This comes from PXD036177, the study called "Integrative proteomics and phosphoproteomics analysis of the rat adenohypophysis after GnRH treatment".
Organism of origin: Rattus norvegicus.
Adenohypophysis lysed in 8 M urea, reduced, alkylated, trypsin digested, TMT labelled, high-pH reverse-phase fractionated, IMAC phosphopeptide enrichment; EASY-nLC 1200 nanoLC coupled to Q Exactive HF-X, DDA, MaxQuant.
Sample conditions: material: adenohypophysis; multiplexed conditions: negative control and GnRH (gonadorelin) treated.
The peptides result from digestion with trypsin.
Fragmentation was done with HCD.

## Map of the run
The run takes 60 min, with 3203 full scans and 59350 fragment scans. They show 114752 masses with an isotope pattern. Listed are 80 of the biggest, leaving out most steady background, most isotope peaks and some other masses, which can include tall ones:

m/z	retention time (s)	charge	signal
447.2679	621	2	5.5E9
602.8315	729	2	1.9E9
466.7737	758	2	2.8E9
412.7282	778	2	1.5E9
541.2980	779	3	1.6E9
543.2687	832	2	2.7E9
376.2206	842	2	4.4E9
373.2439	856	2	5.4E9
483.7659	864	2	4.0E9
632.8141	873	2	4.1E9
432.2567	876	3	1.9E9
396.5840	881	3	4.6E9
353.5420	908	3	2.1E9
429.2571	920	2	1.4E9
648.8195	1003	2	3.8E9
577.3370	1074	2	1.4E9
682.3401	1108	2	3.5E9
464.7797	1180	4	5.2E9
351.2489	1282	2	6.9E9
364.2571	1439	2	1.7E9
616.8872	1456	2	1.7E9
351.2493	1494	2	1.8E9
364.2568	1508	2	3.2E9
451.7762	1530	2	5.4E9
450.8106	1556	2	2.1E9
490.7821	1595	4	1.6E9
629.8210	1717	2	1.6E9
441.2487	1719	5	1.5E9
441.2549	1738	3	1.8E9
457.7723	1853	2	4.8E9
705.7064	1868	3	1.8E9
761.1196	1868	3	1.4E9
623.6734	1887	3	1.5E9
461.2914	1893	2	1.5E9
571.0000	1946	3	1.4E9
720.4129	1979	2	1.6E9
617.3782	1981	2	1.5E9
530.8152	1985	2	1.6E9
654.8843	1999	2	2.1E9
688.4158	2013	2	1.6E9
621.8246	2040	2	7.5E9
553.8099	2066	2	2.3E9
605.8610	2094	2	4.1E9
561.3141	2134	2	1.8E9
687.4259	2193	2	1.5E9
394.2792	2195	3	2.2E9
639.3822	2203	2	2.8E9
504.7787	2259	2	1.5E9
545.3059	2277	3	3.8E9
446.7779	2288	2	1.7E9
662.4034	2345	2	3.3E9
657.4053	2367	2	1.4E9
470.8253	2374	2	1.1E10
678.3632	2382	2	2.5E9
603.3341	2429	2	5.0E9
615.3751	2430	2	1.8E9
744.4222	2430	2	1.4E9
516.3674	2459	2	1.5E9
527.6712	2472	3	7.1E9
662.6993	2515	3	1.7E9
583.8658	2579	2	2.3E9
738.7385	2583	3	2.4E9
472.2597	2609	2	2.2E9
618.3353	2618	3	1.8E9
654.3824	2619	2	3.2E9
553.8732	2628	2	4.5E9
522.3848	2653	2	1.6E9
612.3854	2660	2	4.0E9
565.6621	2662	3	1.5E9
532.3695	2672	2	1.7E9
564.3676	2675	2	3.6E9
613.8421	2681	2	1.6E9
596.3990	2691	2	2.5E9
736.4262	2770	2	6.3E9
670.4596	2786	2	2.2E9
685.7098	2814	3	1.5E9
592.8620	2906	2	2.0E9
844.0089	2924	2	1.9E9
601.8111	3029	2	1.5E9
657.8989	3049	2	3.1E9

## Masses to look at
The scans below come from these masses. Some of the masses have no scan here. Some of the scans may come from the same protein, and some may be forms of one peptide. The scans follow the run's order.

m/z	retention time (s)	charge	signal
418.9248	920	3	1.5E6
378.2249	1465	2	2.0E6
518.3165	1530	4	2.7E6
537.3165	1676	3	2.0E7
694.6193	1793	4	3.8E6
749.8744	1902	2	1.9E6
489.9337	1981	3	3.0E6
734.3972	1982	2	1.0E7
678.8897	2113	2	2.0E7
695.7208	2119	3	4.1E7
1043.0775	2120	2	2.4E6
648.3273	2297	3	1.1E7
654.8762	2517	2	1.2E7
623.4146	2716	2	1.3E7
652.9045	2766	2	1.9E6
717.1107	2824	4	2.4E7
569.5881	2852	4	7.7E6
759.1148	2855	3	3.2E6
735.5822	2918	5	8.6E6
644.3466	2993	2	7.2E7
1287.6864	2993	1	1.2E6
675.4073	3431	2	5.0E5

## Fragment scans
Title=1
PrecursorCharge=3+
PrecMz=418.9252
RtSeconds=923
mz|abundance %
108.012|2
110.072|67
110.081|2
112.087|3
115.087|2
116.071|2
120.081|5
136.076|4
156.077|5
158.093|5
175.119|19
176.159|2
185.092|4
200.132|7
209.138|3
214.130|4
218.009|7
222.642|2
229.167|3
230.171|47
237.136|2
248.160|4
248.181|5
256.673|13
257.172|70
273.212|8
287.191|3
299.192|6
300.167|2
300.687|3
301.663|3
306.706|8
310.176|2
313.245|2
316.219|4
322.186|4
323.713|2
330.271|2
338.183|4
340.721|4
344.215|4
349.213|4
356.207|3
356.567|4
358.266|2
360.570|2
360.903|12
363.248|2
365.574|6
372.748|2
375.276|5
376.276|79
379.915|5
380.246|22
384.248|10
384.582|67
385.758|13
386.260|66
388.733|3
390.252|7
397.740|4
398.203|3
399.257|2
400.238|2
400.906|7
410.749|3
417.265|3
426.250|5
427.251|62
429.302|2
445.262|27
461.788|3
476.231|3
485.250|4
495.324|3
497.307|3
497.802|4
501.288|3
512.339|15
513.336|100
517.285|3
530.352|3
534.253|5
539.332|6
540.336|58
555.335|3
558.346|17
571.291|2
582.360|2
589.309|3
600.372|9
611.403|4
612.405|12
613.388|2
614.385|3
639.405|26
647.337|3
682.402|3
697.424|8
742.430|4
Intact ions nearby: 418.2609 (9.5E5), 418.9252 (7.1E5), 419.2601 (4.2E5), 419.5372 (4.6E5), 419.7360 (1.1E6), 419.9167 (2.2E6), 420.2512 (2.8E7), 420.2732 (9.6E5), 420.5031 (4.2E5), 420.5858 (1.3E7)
Top candidate: [+229.1629]-NTLPSHK[+229.1629] (confident)
Source protein: RNA polymerase I and III subunit D (Polr1d, A0A8I6GK67)
Assigned peaks: 376.276 y1+, 513.336 y2+, 257.172 y2++, 600.372 y3+, 300.687 y3++, 697.424 y4+, 349.213 y4++, 344.215 b1+, 445.262 b2+, 558.346 b3+, 742.430 b5+, 358.266 y1-H2O+, 495.324 y2-H2O+, 582.360 y3-H2O+, 427.251 b2-H2O+, 540.336 b3-H2O+, 316.219 a1+, 417.265 a2+, 530.352 a3+, 185.092 PS internal, 110.072 immonium H, 230.171 tag ion

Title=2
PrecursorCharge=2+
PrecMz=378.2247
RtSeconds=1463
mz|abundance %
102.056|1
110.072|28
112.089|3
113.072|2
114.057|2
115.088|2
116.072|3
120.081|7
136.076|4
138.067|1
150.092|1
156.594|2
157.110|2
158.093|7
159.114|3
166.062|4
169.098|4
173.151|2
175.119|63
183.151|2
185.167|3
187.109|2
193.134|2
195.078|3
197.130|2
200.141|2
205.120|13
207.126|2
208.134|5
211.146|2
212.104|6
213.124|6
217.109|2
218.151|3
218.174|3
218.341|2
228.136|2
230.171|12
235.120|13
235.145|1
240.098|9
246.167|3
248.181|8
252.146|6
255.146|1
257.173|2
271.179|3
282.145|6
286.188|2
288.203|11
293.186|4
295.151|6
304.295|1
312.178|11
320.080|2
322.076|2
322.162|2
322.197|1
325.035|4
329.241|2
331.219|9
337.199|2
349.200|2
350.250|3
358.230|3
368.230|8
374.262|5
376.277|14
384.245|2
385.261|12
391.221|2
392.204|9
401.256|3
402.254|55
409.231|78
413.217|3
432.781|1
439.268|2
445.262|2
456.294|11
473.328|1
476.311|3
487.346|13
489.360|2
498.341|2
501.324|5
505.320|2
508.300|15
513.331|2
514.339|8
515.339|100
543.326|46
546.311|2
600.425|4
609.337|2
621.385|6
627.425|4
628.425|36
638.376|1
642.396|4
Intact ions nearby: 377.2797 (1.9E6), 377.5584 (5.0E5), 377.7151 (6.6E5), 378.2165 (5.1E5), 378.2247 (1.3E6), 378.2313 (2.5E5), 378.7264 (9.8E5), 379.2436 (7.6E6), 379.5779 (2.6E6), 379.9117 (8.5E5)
Top candidate: [+42.0106]-AVSAPLR (confident)
Source protein: Tripartite motif-containing protein 26 (Trim26, P62603)
Assigned peaks: 175.119 y1+, 288.203 y2+, 385.261 y3+, 456.294 y4+, 543.326 y5+, 642.396 y6+, 114.057 b1+, 213.124 b2+, 157.110 y1-H2O+, 158.093 y1-NH3+, 271.179 y2-NH3+, 368.230 y3-NH3+, 439.268 y4-NH3+, 282.145 b3-H2O+, 112.089 immonium R-NH3

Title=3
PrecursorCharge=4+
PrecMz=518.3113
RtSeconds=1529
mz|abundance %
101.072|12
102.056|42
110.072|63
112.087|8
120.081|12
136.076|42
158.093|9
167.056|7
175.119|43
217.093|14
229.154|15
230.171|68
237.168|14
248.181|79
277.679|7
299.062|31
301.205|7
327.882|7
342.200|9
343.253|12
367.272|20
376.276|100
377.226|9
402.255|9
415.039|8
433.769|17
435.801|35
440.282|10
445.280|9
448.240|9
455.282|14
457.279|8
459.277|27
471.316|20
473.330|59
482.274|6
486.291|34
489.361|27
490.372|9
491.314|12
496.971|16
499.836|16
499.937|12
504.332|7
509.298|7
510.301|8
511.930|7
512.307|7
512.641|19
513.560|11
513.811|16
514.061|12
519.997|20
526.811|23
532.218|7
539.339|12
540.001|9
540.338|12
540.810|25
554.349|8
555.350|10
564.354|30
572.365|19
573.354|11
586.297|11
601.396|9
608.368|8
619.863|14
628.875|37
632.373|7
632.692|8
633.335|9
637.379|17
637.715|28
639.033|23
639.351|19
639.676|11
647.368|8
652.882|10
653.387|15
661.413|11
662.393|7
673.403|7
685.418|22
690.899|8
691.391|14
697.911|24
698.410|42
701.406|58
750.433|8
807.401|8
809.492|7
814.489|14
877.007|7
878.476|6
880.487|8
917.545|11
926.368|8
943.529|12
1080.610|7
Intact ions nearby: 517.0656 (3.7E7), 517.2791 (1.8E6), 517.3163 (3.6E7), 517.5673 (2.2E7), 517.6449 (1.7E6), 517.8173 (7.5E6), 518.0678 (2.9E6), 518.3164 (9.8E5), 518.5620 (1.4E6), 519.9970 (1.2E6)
Top candidate: [+229.1629]-LQTELEEQHK[+229.1629]K[+229.1629] (confident)
Source protein: Family with sequence similarity 184, member A (Fam184a, A0A8I5ZS46)
Assigned peaks: 376.276 y1+, 367.272 y2++, 435.801 y3++, 499.836 y4++, 564.354 y5++, 628.875 y6++, 685.418 y7++, 457.279 y7+++, 343.253 b1+, 471.316 b2+, 572.365 b3+, 701.406 b4+, 814.489 b5+, 943.529 b6+, 491.314 y4-NH3++, 555.350 y5-H2O++, 619.863 y6-H2O++, 554.349 b3-H2O+, 513.811 precursor-H2O++++, 514.061 precursor-NH3++++, 101.072 immonium Q, 102.056 immonium E, 110.072 immonium H, 230.171 tag ion

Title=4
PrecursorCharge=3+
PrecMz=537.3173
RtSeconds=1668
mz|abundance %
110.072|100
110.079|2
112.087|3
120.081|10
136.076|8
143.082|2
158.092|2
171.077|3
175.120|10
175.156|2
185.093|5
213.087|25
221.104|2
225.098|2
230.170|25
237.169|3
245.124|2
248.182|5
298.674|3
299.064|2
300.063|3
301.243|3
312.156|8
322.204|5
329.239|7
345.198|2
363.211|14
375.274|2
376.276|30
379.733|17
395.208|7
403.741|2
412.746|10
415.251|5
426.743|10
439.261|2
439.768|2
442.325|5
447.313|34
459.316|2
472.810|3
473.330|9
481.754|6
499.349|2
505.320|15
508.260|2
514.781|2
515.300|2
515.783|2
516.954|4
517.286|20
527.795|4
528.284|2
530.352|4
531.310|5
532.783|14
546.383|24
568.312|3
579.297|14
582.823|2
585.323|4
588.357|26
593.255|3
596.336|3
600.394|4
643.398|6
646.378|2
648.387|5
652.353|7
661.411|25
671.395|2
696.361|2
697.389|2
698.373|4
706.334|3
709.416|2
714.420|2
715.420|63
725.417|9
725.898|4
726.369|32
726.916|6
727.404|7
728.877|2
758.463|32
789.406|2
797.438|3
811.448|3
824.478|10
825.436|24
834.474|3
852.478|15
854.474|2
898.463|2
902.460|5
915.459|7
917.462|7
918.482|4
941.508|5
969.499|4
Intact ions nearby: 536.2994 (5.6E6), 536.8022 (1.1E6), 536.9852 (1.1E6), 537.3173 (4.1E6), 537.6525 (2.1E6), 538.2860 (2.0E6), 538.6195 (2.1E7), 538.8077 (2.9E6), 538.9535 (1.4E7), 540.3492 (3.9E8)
Top candidate: [+229.1629]-VLGTDHPDVAK[+229.1629] (confident)
Source protein: Kinesin light chain 4 (Klc4, Q5PQM2)
Assigned peaks: 376.276 y1+, 447.313 y2+, 546.383 y3+, 661.411 y4+, 758.463 y5+, 379.733 y5++, 329.239 b1+, 442.325 b2+, 499.349 b3+, 600.394 b4+, 715.420 b5+, 852.478 b6+, 426.743 b6++, 532.783 b8++, 643.398 y4-H2O+, 322.204 y4-H2O++, 439.261 y6-H2O++, 834.474 b6-H2O+, 301.243 a1+, 824.478 a6+, 531.310 precursor-H2O+++, 185.093 PD-CO internal, 213.087 PD internal, 312.156 PDV internal, 110.072 immonium H, 230.170 tag ion

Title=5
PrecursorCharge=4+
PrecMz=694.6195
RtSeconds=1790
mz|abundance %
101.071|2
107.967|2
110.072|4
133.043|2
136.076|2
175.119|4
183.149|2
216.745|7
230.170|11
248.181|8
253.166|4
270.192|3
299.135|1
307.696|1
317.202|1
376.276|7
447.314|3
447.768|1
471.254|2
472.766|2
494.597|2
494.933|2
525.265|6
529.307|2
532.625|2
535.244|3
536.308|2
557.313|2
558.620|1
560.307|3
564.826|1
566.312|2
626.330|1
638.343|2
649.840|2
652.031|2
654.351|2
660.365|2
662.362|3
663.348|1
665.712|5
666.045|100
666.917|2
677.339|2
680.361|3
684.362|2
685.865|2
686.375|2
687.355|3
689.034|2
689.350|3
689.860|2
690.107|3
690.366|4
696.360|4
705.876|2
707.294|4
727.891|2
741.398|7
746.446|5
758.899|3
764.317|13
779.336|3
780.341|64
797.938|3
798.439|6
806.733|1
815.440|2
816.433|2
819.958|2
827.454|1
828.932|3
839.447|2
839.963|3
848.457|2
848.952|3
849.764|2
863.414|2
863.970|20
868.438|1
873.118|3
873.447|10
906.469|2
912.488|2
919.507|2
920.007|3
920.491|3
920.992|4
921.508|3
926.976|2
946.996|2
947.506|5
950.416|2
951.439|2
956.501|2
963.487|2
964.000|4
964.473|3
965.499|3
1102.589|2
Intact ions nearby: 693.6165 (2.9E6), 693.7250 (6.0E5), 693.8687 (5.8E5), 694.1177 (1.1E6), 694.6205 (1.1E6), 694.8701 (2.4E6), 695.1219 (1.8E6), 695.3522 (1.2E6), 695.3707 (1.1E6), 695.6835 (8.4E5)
Top candidate: [+229.1629]-SC[+57.0215]TSDIRPISGNRPVC[+57.0215]PLC[+57.0215]K[+229.1629] (confident)
Source protein: Tripartite motif-containing protein 26 (Trim26, P62603)
Assigned peaks: 376.276 y1+, 536.308 y2+, 746.446 y4+, 906.469 y5+, 1102.589 y7+, 758.899 y11++, 815.440 y12++, 863.970 y13++, 666.045 y15+++, 317.202 b1+, 780.341 b5+, 525.265 b7++, 558.620 b13+++, 677.339 b16+++, 828.932 b13-NH3++, 926.976 b15-NH3++, 690.107 precursor-H2O++++, 690.366 precursor-NH3++++, 270.192 IR internal, 133.043 immonium C(cam), 230.170 tag ion

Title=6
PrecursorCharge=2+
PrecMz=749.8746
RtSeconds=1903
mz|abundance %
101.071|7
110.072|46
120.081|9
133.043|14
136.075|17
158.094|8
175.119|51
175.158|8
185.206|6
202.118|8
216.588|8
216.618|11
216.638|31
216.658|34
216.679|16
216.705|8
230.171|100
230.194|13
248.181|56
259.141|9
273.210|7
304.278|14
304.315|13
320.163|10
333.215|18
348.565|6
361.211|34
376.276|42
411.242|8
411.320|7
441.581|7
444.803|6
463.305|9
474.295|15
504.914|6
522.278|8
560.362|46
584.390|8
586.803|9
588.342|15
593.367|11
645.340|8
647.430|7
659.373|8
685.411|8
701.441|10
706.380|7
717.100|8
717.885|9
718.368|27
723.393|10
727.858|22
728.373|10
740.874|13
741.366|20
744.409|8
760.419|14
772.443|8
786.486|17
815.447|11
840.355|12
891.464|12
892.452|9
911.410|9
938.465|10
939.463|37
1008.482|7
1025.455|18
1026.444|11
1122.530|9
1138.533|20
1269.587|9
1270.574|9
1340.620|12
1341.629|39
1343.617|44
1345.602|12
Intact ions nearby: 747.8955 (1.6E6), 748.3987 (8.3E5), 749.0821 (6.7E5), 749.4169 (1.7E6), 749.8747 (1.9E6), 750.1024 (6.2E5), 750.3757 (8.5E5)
Top candidate: [+229.1629]-MLNATMC[+57.0215]ATTR (confident)
Source protein: Serine--tRNA ligase, cytoplasmic (Sars1, Q6P799)
Assigned peaks: 175.119 y1+, 911.410 y8+, 1025.455 y9+, 1138.533 y10+, 361.211 b1+, 474.295 b2+, 588.342 b3+, 659.373 b4+, 760.419 b5+, 891.464 b6+, 1122.530 b8+, 158.094 y1-NH3+, 259.141 y2-NH3+, 333.215 a1+, 740.874 precursor-H2O++, 741.366 precursor-NH3++, 133.043 immonium C(cam), 230.171 tag ion

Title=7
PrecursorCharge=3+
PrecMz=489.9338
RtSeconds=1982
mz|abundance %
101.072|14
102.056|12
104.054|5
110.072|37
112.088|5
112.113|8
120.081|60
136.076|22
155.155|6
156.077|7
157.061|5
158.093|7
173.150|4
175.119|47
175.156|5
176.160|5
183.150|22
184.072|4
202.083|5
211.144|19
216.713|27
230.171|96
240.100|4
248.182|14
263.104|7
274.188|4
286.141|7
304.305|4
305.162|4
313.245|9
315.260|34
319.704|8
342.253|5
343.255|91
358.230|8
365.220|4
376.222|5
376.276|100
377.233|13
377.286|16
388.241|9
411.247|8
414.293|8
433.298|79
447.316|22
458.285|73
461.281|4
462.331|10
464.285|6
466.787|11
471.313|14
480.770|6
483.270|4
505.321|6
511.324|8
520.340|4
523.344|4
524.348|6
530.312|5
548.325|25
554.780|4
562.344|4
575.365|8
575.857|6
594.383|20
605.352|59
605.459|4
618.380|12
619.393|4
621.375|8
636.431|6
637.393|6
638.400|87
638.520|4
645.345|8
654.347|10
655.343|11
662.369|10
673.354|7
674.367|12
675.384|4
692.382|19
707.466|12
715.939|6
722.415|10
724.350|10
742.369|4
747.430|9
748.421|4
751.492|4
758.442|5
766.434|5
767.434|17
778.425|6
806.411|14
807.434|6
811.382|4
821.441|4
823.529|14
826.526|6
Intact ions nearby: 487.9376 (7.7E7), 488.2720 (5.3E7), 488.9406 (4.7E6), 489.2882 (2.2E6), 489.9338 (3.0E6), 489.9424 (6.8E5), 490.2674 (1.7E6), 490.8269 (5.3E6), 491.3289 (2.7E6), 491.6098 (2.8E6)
Top candidate: [+229.1629]-LFDSNNDGK[+229.1629] (confident)
Source protein: Calbindin (Calb1, P07171)
Assigned peaks: 376.276 y1+, 433.298 y2+, 548.325 y3+, 662.369 y4+, 343.255 b1+, 605.352 b3+, 692.382 b4+, 530.312 y3-H2O+, 645.345 y4-NH3+, 674.367 b4-H2O+, 315.260 a1+, 462.331 a2+, 120.081 immonium F, 230.171 tag ion

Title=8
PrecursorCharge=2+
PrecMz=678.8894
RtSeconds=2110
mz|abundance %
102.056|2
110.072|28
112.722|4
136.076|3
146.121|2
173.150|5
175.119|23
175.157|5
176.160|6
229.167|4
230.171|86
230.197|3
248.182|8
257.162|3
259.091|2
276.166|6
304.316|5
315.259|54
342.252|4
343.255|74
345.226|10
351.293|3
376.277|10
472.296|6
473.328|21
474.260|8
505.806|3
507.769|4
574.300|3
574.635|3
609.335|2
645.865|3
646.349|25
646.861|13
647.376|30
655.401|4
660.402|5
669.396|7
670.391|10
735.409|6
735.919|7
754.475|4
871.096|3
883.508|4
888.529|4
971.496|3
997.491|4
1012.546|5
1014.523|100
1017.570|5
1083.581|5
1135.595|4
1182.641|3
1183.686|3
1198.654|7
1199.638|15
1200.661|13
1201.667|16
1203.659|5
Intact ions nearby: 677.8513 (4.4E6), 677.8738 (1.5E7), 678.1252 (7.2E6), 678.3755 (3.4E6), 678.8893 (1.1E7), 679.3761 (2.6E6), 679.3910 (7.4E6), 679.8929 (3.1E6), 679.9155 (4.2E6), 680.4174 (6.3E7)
Top candidate: [+229.1629]-IPNTVEEAVR (confident)
Source protein: Cleavage stimulation factor subunit 3 (Cstf3, F1M4W7)
Assigned peaks: 175.119 y1+, 345.226 y3+, 474.260 y4+, 1014.523 y9+, 507.769 y9++, 343.255 b1+, 655.401 b4+, 754.475 b5+, 883.508 b6+, 1012.546 b7+, 1083.581 b8+, 1182.641 b9+, 257.162 y2-NH3+, 997.491 y9-NH3+, 315.259 a1+, 259.091 EE internal, 102.056 immonium E, 230.171 tag ion

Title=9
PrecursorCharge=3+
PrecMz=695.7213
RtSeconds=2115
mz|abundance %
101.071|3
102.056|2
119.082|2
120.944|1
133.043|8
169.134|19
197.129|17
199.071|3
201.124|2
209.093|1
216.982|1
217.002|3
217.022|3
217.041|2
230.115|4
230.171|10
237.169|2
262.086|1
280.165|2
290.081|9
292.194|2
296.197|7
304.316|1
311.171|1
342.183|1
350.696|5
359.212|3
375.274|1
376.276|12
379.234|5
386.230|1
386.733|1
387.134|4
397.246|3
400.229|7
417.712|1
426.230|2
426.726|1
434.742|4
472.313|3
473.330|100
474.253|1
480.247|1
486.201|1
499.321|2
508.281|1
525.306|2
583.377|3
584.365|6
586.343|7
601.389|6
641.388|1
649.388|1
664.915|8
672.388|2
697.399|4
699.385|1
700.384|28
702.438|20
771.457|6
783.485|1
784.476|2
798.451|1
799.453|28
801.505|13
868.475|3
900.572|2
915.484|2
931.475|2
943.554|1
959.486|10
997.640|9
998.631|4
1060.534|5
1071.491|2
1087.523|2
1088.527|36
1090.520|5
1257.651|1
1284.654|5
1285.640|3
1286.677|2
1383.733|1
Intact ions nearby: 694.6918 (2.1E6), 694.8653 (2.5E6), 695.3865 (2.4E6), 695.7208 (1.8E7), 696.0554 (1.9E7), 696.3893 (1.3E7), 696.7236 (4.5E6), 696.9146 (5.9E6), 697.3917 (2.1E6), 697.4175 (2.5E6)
Top candidate: [+229.1629]-ELNNVC[+57.0215]EPVVTQPK[+229.1629] (confident)
Source protein: Heat shock protein 105 kDa (Hsph1, Q66HA8)
Assigned peaks: 376.276 y1+, 473.330 y2+, 237.169 y2++, 601.389 y3+, 702.438 y4+, 801.505 y5+, 900.572 y6+, 499.321 y7++, 359.212 b1+, 586.343 b3+, 700.384 b4+, 799.453 b5+, 959.486 b6+, 1088.527 b7+, 1284.654 b9+, 1383.733 b10+, 583.377 y3-H2O+, 584.365 y3-NH3+, 784.476 y5-NH3+, 1071.491 b7-NH3+, 672.388 a4+, 771.457 a5+, 1060.534 a7+, 169.134 PV-CO internal, 197.129 PV internal, 201.124 VT internal, 230.115 TQ internal, 262.086 C[+57.0215]E-CO internal, 290.081 C[+57.0215]E internal, 296.197 PVV internal, 387.134 C[+57.0215]EP internal, 397.246 PVVT internal, 486.201 VC[+57.0215]EP internal, 525.306 PVVTQ internal, 101.071 immonium Q, 102.056 immonium E, 133.043 immonium C(cam), 230.171 tag ion

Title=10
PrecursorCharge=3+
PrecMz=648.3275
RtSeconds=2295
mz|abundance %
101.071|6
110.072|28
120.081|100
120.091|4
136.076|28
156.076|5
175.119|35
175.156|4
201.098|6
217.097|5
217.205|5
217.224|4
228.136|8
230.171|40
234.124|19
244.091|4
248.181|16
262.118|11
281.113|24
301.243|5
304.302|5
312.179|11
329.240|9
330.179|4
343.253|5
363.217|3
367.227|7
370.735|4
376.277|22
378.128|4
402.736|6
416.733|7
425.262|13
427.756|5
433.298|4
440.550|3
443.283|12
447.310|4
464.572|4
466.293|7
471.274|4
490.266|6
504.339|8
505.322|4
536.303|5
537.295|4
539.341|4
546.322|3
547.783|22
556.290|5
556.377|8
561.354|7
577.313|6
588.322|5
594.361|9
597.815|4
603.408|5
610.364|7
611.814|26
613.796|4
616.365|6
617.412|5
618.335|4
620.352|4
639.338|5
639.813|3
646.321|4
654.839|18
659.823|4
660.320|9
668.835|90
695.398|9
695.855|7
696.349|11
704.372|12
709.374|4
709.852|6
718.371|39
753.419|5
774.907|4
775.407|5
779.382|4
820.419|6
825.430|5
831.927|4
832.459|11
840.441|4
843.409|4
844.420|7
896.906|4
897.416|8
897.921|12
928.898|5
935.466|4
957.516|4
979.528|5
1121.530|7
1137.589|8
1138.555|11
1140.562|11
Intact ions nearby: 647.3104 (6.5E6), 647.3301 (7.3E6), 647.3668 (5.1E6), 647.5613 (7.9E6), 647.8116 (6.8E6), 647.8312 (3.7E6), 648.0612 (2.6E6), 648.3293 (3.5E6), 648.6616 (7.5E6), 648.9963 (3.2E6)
Top candidate: [+229.1629]-HVQTHFDQNVLNFD (confident)
Source protein: Tax1-binding protein 1 homolog (Tax1bp1, Q66HA4)
Assigned peaks: 281.113 y2+, 367.227 b1+, 466.293 b2+, 594.361 b3+, 695.398 b4+, 832.459 b5+, 416.733 b5++, 979.528 b6+, 490.266 b6++, 547.783 b7++, 611.814 b8++, 668.835 b9++, 718.371 b10++, 774.907 b11++, 831.927 b12++, 378.128 y3-NH3+, 659.823 b9-H2O++, 660.320 b9-NH3++, 709.374 b10-H2O++, 709.852 b10-NH3++, 234.124 NF-CO internal, 244.091 DQ internal, 262.118 NF internal, 101.071 immonium Q, 110.072 immonium H, 120.081 immonium F, 230.171 tag ion, 775.407 b11++ isotope

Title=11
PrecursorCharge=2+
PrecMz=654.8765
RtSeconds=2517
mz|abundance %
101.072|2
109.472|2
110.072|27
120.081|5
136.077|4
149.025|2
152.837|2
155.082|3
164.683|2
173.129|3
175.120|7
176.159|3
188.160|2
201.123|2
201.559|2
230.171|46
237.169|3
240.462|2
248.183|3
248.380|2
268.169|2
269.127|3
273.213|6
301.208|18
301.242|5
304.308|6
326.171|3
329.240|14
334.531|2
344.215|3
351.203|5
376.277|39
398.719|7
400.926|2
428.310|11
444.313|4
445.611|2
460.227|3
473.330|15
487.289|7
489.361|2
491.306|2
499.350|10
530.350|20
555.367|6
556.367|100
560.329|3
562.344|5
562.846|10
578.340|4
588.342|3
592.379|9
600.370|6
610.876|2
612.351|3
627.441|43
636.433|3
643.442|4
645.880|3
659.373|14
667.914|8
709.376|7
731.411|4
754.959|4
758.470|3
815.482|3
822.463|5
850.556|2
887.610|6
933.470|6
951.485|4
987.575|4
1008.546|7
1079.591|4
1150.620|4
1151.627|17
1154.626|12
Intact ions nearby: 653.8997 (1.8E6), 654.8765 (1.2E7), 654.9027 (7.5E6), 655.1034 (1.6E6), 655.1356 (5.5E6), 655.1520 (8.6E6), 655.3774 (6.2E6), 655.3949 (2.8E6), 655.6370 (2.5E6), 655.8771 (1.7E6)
Top candidate: [+229.1629]-AWLMSDK[+229.1629] (confident)
Source protein: alpha-1,2-Mannosidase (Man1a1, A0A0G2JW29)
Assigned peaks: 376.277 y1+, 491.306 y2+, 578.340 y3+, 709.376 y4+, 822.463 y5+, 1008.546 y6+, 301.208 b1+, 487.289 b2+, 600.370 b3+, 731.411 b4+, 933.470 b6+, 560.329 y3-H2O+, 273.213 a1+, 645.880 precursor-H2O++, 230.171 tag ion

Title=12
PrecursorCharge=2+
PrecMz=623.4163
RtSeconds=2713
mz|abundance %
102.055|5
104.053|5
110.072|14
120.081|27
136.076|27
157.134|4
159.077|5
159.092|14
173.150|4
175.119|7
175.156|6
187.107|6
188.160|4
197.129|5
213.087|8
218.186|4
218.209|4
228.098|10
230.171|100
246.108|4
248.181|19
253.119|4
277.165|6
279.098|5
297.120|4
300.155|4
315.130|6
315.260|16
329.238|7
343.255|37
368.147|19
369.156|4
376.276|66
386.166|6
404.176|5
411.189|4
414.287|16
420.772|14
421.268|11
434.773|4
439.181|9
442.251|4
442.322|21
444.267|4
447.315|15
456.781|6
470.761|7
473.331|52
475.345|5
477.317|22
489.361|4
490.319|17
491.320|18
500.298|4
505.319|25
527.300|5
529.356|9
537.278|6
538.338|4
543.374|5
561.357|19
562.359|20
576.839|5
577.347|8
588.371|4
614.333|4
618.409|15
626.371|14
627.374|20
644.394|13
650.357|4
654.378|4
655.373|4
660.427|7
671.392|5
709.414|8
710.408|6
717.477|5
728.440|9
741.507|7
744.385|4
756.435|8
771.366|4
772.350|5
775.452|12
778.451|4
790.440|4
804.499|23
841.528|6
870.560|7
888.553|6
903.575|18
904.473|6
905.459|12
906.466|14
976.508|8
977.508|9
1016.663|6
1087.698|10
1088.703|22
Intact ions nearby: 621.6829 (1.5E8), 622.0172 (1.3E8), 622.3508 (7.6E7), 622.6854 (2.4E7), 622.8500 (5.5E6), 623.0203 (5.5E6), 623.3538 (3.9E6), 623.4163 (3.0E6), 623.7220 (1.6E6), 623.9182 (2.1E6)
Top candidate: [+229.1629]-LVSVLEK[+229.1629] (confident)
Source protein: Tax1-binding protein 1 homolog (Tax1bp1, Q66HA4)
Assigned peaks: 376.276 y1+, 505.319 y2+, 618.409 y3+, 717.477 y4+, 804.499 y5+, 903.575 y6+, 343.255 b1+, 442.322 b2+, 529.356 b3+, 741.507 b5+, 870.560 b6+, 315.260 a1+, 102.055 immonium E, 230.171 tag ion

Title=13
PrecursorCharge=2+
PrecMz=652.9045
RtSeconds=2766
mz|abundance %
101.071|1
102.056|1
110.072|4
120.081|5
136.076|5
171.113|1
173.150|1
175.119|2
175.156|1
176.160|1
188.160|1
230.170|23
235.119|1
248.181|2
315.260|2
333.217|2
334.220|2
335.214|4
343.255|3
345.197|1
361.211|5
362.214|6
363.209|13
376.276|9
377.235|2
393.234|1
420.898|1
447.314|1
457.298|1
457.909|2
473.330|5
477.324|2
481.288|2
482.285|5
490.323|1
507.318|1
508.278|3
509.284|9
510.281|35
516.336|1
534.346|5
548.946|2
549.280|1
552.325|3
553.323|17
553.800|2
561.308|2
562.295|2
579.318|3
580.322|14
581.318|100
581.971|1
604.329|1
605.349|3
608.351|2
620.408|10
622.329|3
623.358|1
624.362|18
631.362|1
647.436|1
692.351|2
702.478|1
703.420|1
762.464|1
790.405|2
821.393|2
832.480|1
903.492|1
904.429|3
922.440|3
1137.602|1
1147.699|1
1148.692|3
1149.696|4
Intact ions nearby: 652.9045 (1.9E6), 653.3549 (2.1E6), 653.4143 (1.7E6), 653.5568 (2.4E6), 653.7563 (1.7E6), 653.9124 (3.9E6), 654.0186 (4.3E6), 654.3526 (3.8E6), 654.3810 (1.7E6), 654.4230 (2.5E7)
Top candidate: [+229.1629]-DLFGGLPK[+229.1629] (tentative)
Source protein: alpha-1,2-Mannosidase (Man1a1, A0A0G2JW29), if the peptide is right
Assigned peaks: 376.276 y1+, 473.330 y2+, 345.197 b1+, 605.349 b3+, 832.480 b6+, 120.081 immonium F, 230.170 tag ion
Probably co-isolated: [+229.1629]-K[+229.1629]TC[+57.0215]EEHQLC[+57.0215]VVAVLPHILDTGATGR [z=5] - 175.119 y1+, 562.295 y6+, 790.405 y8+, 903.492 y9+, 1137.602 y11+

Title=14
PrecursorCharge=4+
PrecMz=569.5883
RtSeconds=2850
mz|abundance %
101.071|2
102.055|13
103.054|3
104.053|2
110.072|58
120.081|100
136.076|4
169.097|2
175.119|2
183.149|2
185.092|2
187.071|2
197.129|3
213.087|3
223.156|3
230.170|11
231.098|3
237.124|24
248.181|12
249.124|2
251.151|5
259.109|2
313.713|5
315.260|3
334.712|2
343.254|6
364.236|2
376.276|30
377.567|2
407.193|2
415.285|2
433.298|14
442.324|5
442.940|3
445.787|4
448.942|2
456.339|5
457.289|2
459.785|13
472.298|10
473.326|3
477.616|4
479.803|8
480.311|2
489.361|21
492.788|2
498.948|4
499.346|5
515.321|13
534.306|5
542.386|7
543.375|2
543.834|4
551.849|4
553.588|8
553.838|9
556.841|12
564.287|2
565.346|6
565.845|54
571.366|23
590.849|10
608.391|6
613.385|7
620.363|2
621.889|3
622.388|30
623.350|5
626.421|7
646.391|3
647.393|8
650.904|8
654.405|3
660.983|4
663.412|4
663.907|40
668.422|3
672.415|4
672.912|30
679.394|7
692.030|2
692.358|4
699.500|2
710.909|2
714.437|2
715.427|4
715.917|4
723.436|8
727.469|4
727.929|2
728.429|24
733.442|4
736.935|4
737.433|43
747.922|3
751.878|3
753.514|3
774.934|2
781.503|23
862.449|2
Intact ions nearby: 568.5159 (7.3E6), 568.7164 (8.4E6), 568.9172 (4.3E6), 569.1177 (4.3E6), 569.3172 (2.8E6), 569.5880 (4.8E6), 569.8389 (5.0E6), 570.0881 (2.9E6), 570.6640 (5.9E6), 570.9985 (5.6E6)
Top candidate: [+229.1629]-IEVPLHLLM[+15.9949]EQTHLK[+229.1629] (confident)
Source protein: Heat shock protein 105 kDa (Hsph1, Q66HA8)
Assigned peaks: 376.276 y1+, 489.361 y2+, 626.421 y3+, 313.713 y3++, 727.469 y4+, 364.236 y4++, 492.788 y6++, 679.394 y9++, 747.922 y10++, 498.948 y10+++, 343.254 b1+, 472.298 b2+, 571.366 b3+, 668.422 b4+, 781.503 b5+, 459.785 b6++, 646.391 b9++, 710.909 b10++, 774.934 b11++, 647.393 y9-CH4SO++, 715.917 y10-CH4SO++, 315.260 a1+, 543.375 a3+, 553.588 precursor-CH4SO++++, 101.071 immonium Q, 102.055 immonium E, 104.053 immonium M, 110.072 immonium H, 230.170 tag ion, 553.838 precursor-CH4SO++++ isotope

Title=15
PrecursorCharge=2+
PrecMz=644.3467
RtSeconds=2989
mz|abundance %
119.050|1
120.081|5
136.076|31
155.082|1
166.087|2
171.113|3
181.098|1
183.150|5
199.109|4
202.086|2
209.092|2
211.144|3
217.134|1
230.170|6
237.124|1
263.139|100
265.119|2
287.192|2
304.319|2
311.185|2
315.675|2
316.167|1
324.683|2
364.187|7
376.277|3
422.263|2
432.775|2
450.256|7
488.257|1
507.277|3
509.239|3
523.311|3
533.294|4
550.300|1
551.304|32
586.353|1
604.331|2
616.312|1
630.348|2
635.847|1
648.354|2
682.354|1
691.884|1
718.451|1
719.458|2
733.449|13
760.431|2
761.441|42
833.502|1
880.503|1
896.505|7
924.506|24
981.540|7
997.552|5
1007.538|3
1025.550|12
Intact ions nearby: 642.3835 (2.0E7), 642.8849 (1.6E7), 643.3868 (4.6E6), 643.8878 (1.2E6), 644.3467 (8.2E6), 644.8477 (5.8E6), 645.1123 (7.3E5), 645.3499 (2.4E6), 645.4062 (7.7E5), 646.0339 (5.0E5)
Top candidate: [+229.1629]-GYTPIYTPF (confident)
Source protein: Serine--tRNA ligase, cytoplasmic (Sars1, Q6P799)
Assigned peaks: 166.087 y1+, 263.139 y2+, 364.187 y3+, 287.192 b1+, 450.256 b2+, 551.304 b3+, 648.354 b4+, 761.441 b5+, 924.506 b6+, 1025.550 b7+, 509.239 y4-H2O+, 533.294 b3-H2O+, 630.348 b4-H2O+, 1007.538 b7-H2O+, 422.263 a2+, 523.311 a3+, 733.449 a5+, 896.505 a6+, 997.552 a7+, 171.113 TP-CO internal, 181.098 TP-H2O internal, 183.150 PI-CO internal, 199.109 TP internal, 211.144 PI internal, 237.124 YT-CO internal, 265.119 YT internal, 120.081 immonium F, 136.076 immonium Y, 230.170 tag ion

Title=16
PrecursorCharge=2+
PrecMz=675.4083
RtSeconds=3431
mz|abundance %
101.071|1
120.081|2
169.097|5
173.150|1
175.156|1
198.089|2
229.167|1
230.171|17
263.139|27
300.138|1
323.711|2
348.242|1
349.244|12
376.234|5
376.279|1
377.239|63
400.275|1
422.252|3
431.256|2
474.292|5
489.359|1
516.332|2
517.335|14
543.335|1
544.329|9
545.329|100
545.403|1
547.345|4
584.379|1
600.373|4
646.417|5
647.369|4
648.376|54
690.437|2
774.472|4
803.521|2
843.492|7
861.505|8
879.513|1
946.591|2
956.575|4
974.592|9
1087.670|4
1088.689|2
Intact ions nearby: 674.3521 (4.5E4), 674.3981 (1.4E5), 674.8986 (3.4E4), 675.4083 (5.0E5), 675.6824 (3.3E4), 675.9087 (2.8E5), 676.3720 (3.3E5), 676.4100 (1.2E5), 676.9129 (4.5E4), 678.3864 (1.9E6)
Top candidate: [+229.1629]-GIFVQSLIPF (confident)
Source protein: Inactive hydroxysteroid dehydrogenase-like protein 1 (Hsdl1, Q4V8B7)
Assigned peaks: 263.139 y2+, 400.275 b2+, 547.345 b3+, 646.417 b4+, 774.472 b5+, 861.505 b6+, 974.592 b7+, 1087.670 b8+, 843.492 b6-H2O+, 956.575 b7-H2O+, 946.591 a7+, 101.071 immonium Q, 120.081 immonium F, 230.171 tag ion

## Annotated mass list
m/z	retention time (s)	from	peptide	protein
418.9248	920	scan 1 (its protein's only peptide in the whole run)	[+229.1629]-NTLPSHK[+229.1629]	Polr1d (rests on one peptide)
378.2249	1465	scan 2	[+42.0106]-AVSAPLR	Trim26
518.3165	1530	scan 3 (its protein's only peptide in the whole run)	[+229.1629]-LQTELEEQHK[+229.1629]K[+229.1629]	Fam184a (rests on one peptide)
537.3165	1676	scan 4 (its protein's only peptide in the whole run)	[+229.1629]-VLGTDHPDVAK[+229.1629]	Klc4 (rests on one peptide)
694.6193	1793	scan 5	[+229.1629]-SC[+57.0215]TSDIRPISGNRPVC[+57.0215]PLC[+57.0215]K[+229.1629]	Trim26
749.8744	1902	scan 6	[+229.1629]-MLNATMC[+57.0215]ATTR	Sars1
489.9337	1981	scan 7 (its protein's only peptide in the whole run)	[+229.1629]-LFDSNNDGK[+229.1629]	Calb1 (rests on one peptide)
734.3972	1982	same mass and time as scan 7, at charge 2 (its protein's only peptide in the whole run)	[+229.1629]-LFDSNNDGK[+229.1629]	Calb1 (rests on one peptide)
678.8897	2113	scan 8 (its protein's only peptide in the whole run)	[+229.1629]-IPNTVEEAVR	Cstf3 (rests on one peptide)
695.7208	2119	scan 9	[+229.1629]-ELNNVC[+57.0215]EPVVTQPK[+229.1629]	Hsph1
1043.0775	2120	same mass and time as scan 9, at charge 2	[+229.1629]-ELNNVC[+57.0215]EPVVTQPK[+229.1629]	Hsph1
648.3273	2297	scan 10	[+229.1629]-HVQTHFDQNVLNFD	Tax1bp1
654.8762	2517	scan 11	[+229.1629]-AWLMSDK[+229.1629]	Man1a1
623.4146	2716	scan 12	[+229.1629]-LVSVLEK[+229.1629]	Tax1bp1
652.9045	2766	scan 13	[+229.1629]-DLFGGLPK[+229.1629] (uncertain)	Man1a1, if the peptide is right
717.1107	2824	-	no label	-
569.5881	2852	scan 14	[+229.1629]-IEVPLHLLM[+15.9949]EQTHLK[+229.1629]	Hsph1
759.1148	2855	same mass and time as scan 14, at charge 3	[+229.1629]-IEVPLHLLM[+15.9949]EQTHLK[+229.1629]	Hsph1
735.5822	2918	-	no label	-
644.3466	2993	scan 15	[+229.1629]-GYTPIYTPF	Sars1
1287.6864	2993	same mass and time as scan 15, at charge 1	[+229.1629]-GYTPIYTPF	Sars1
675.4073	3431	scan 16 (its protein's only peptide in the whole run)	[+229.1629]-GIFVQSLIPF	Hsdl1 (rests on one peptide)

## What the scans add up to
- Scans 2 and 5: 2 peptides of Tripartite motif-containing protein 26 (Trim26, P62603). These scans cover residues 2-8 and 38-57 of its 542 residues.
- Scans 6 and 15: 2 peptides of Serine--tRNA ligase, cytoplasmic (Sars1, Q6P799). These scans cover residues 219-227 and 425-435 of its 512 residues.
- Scans 9 and 14: 2 peptides of Heat shock protein 105 kDa (Hsph1, Q66HA8). These scans cover residues 317-331 and 792-805 of its 858 residues.
- Scans 10 and 12: 2 peptides of Tax1-binding protein 1 homolog (Tax1bp1, Q66HA4). These scans cover residues 167-173 and 800-813 of its 813 residues.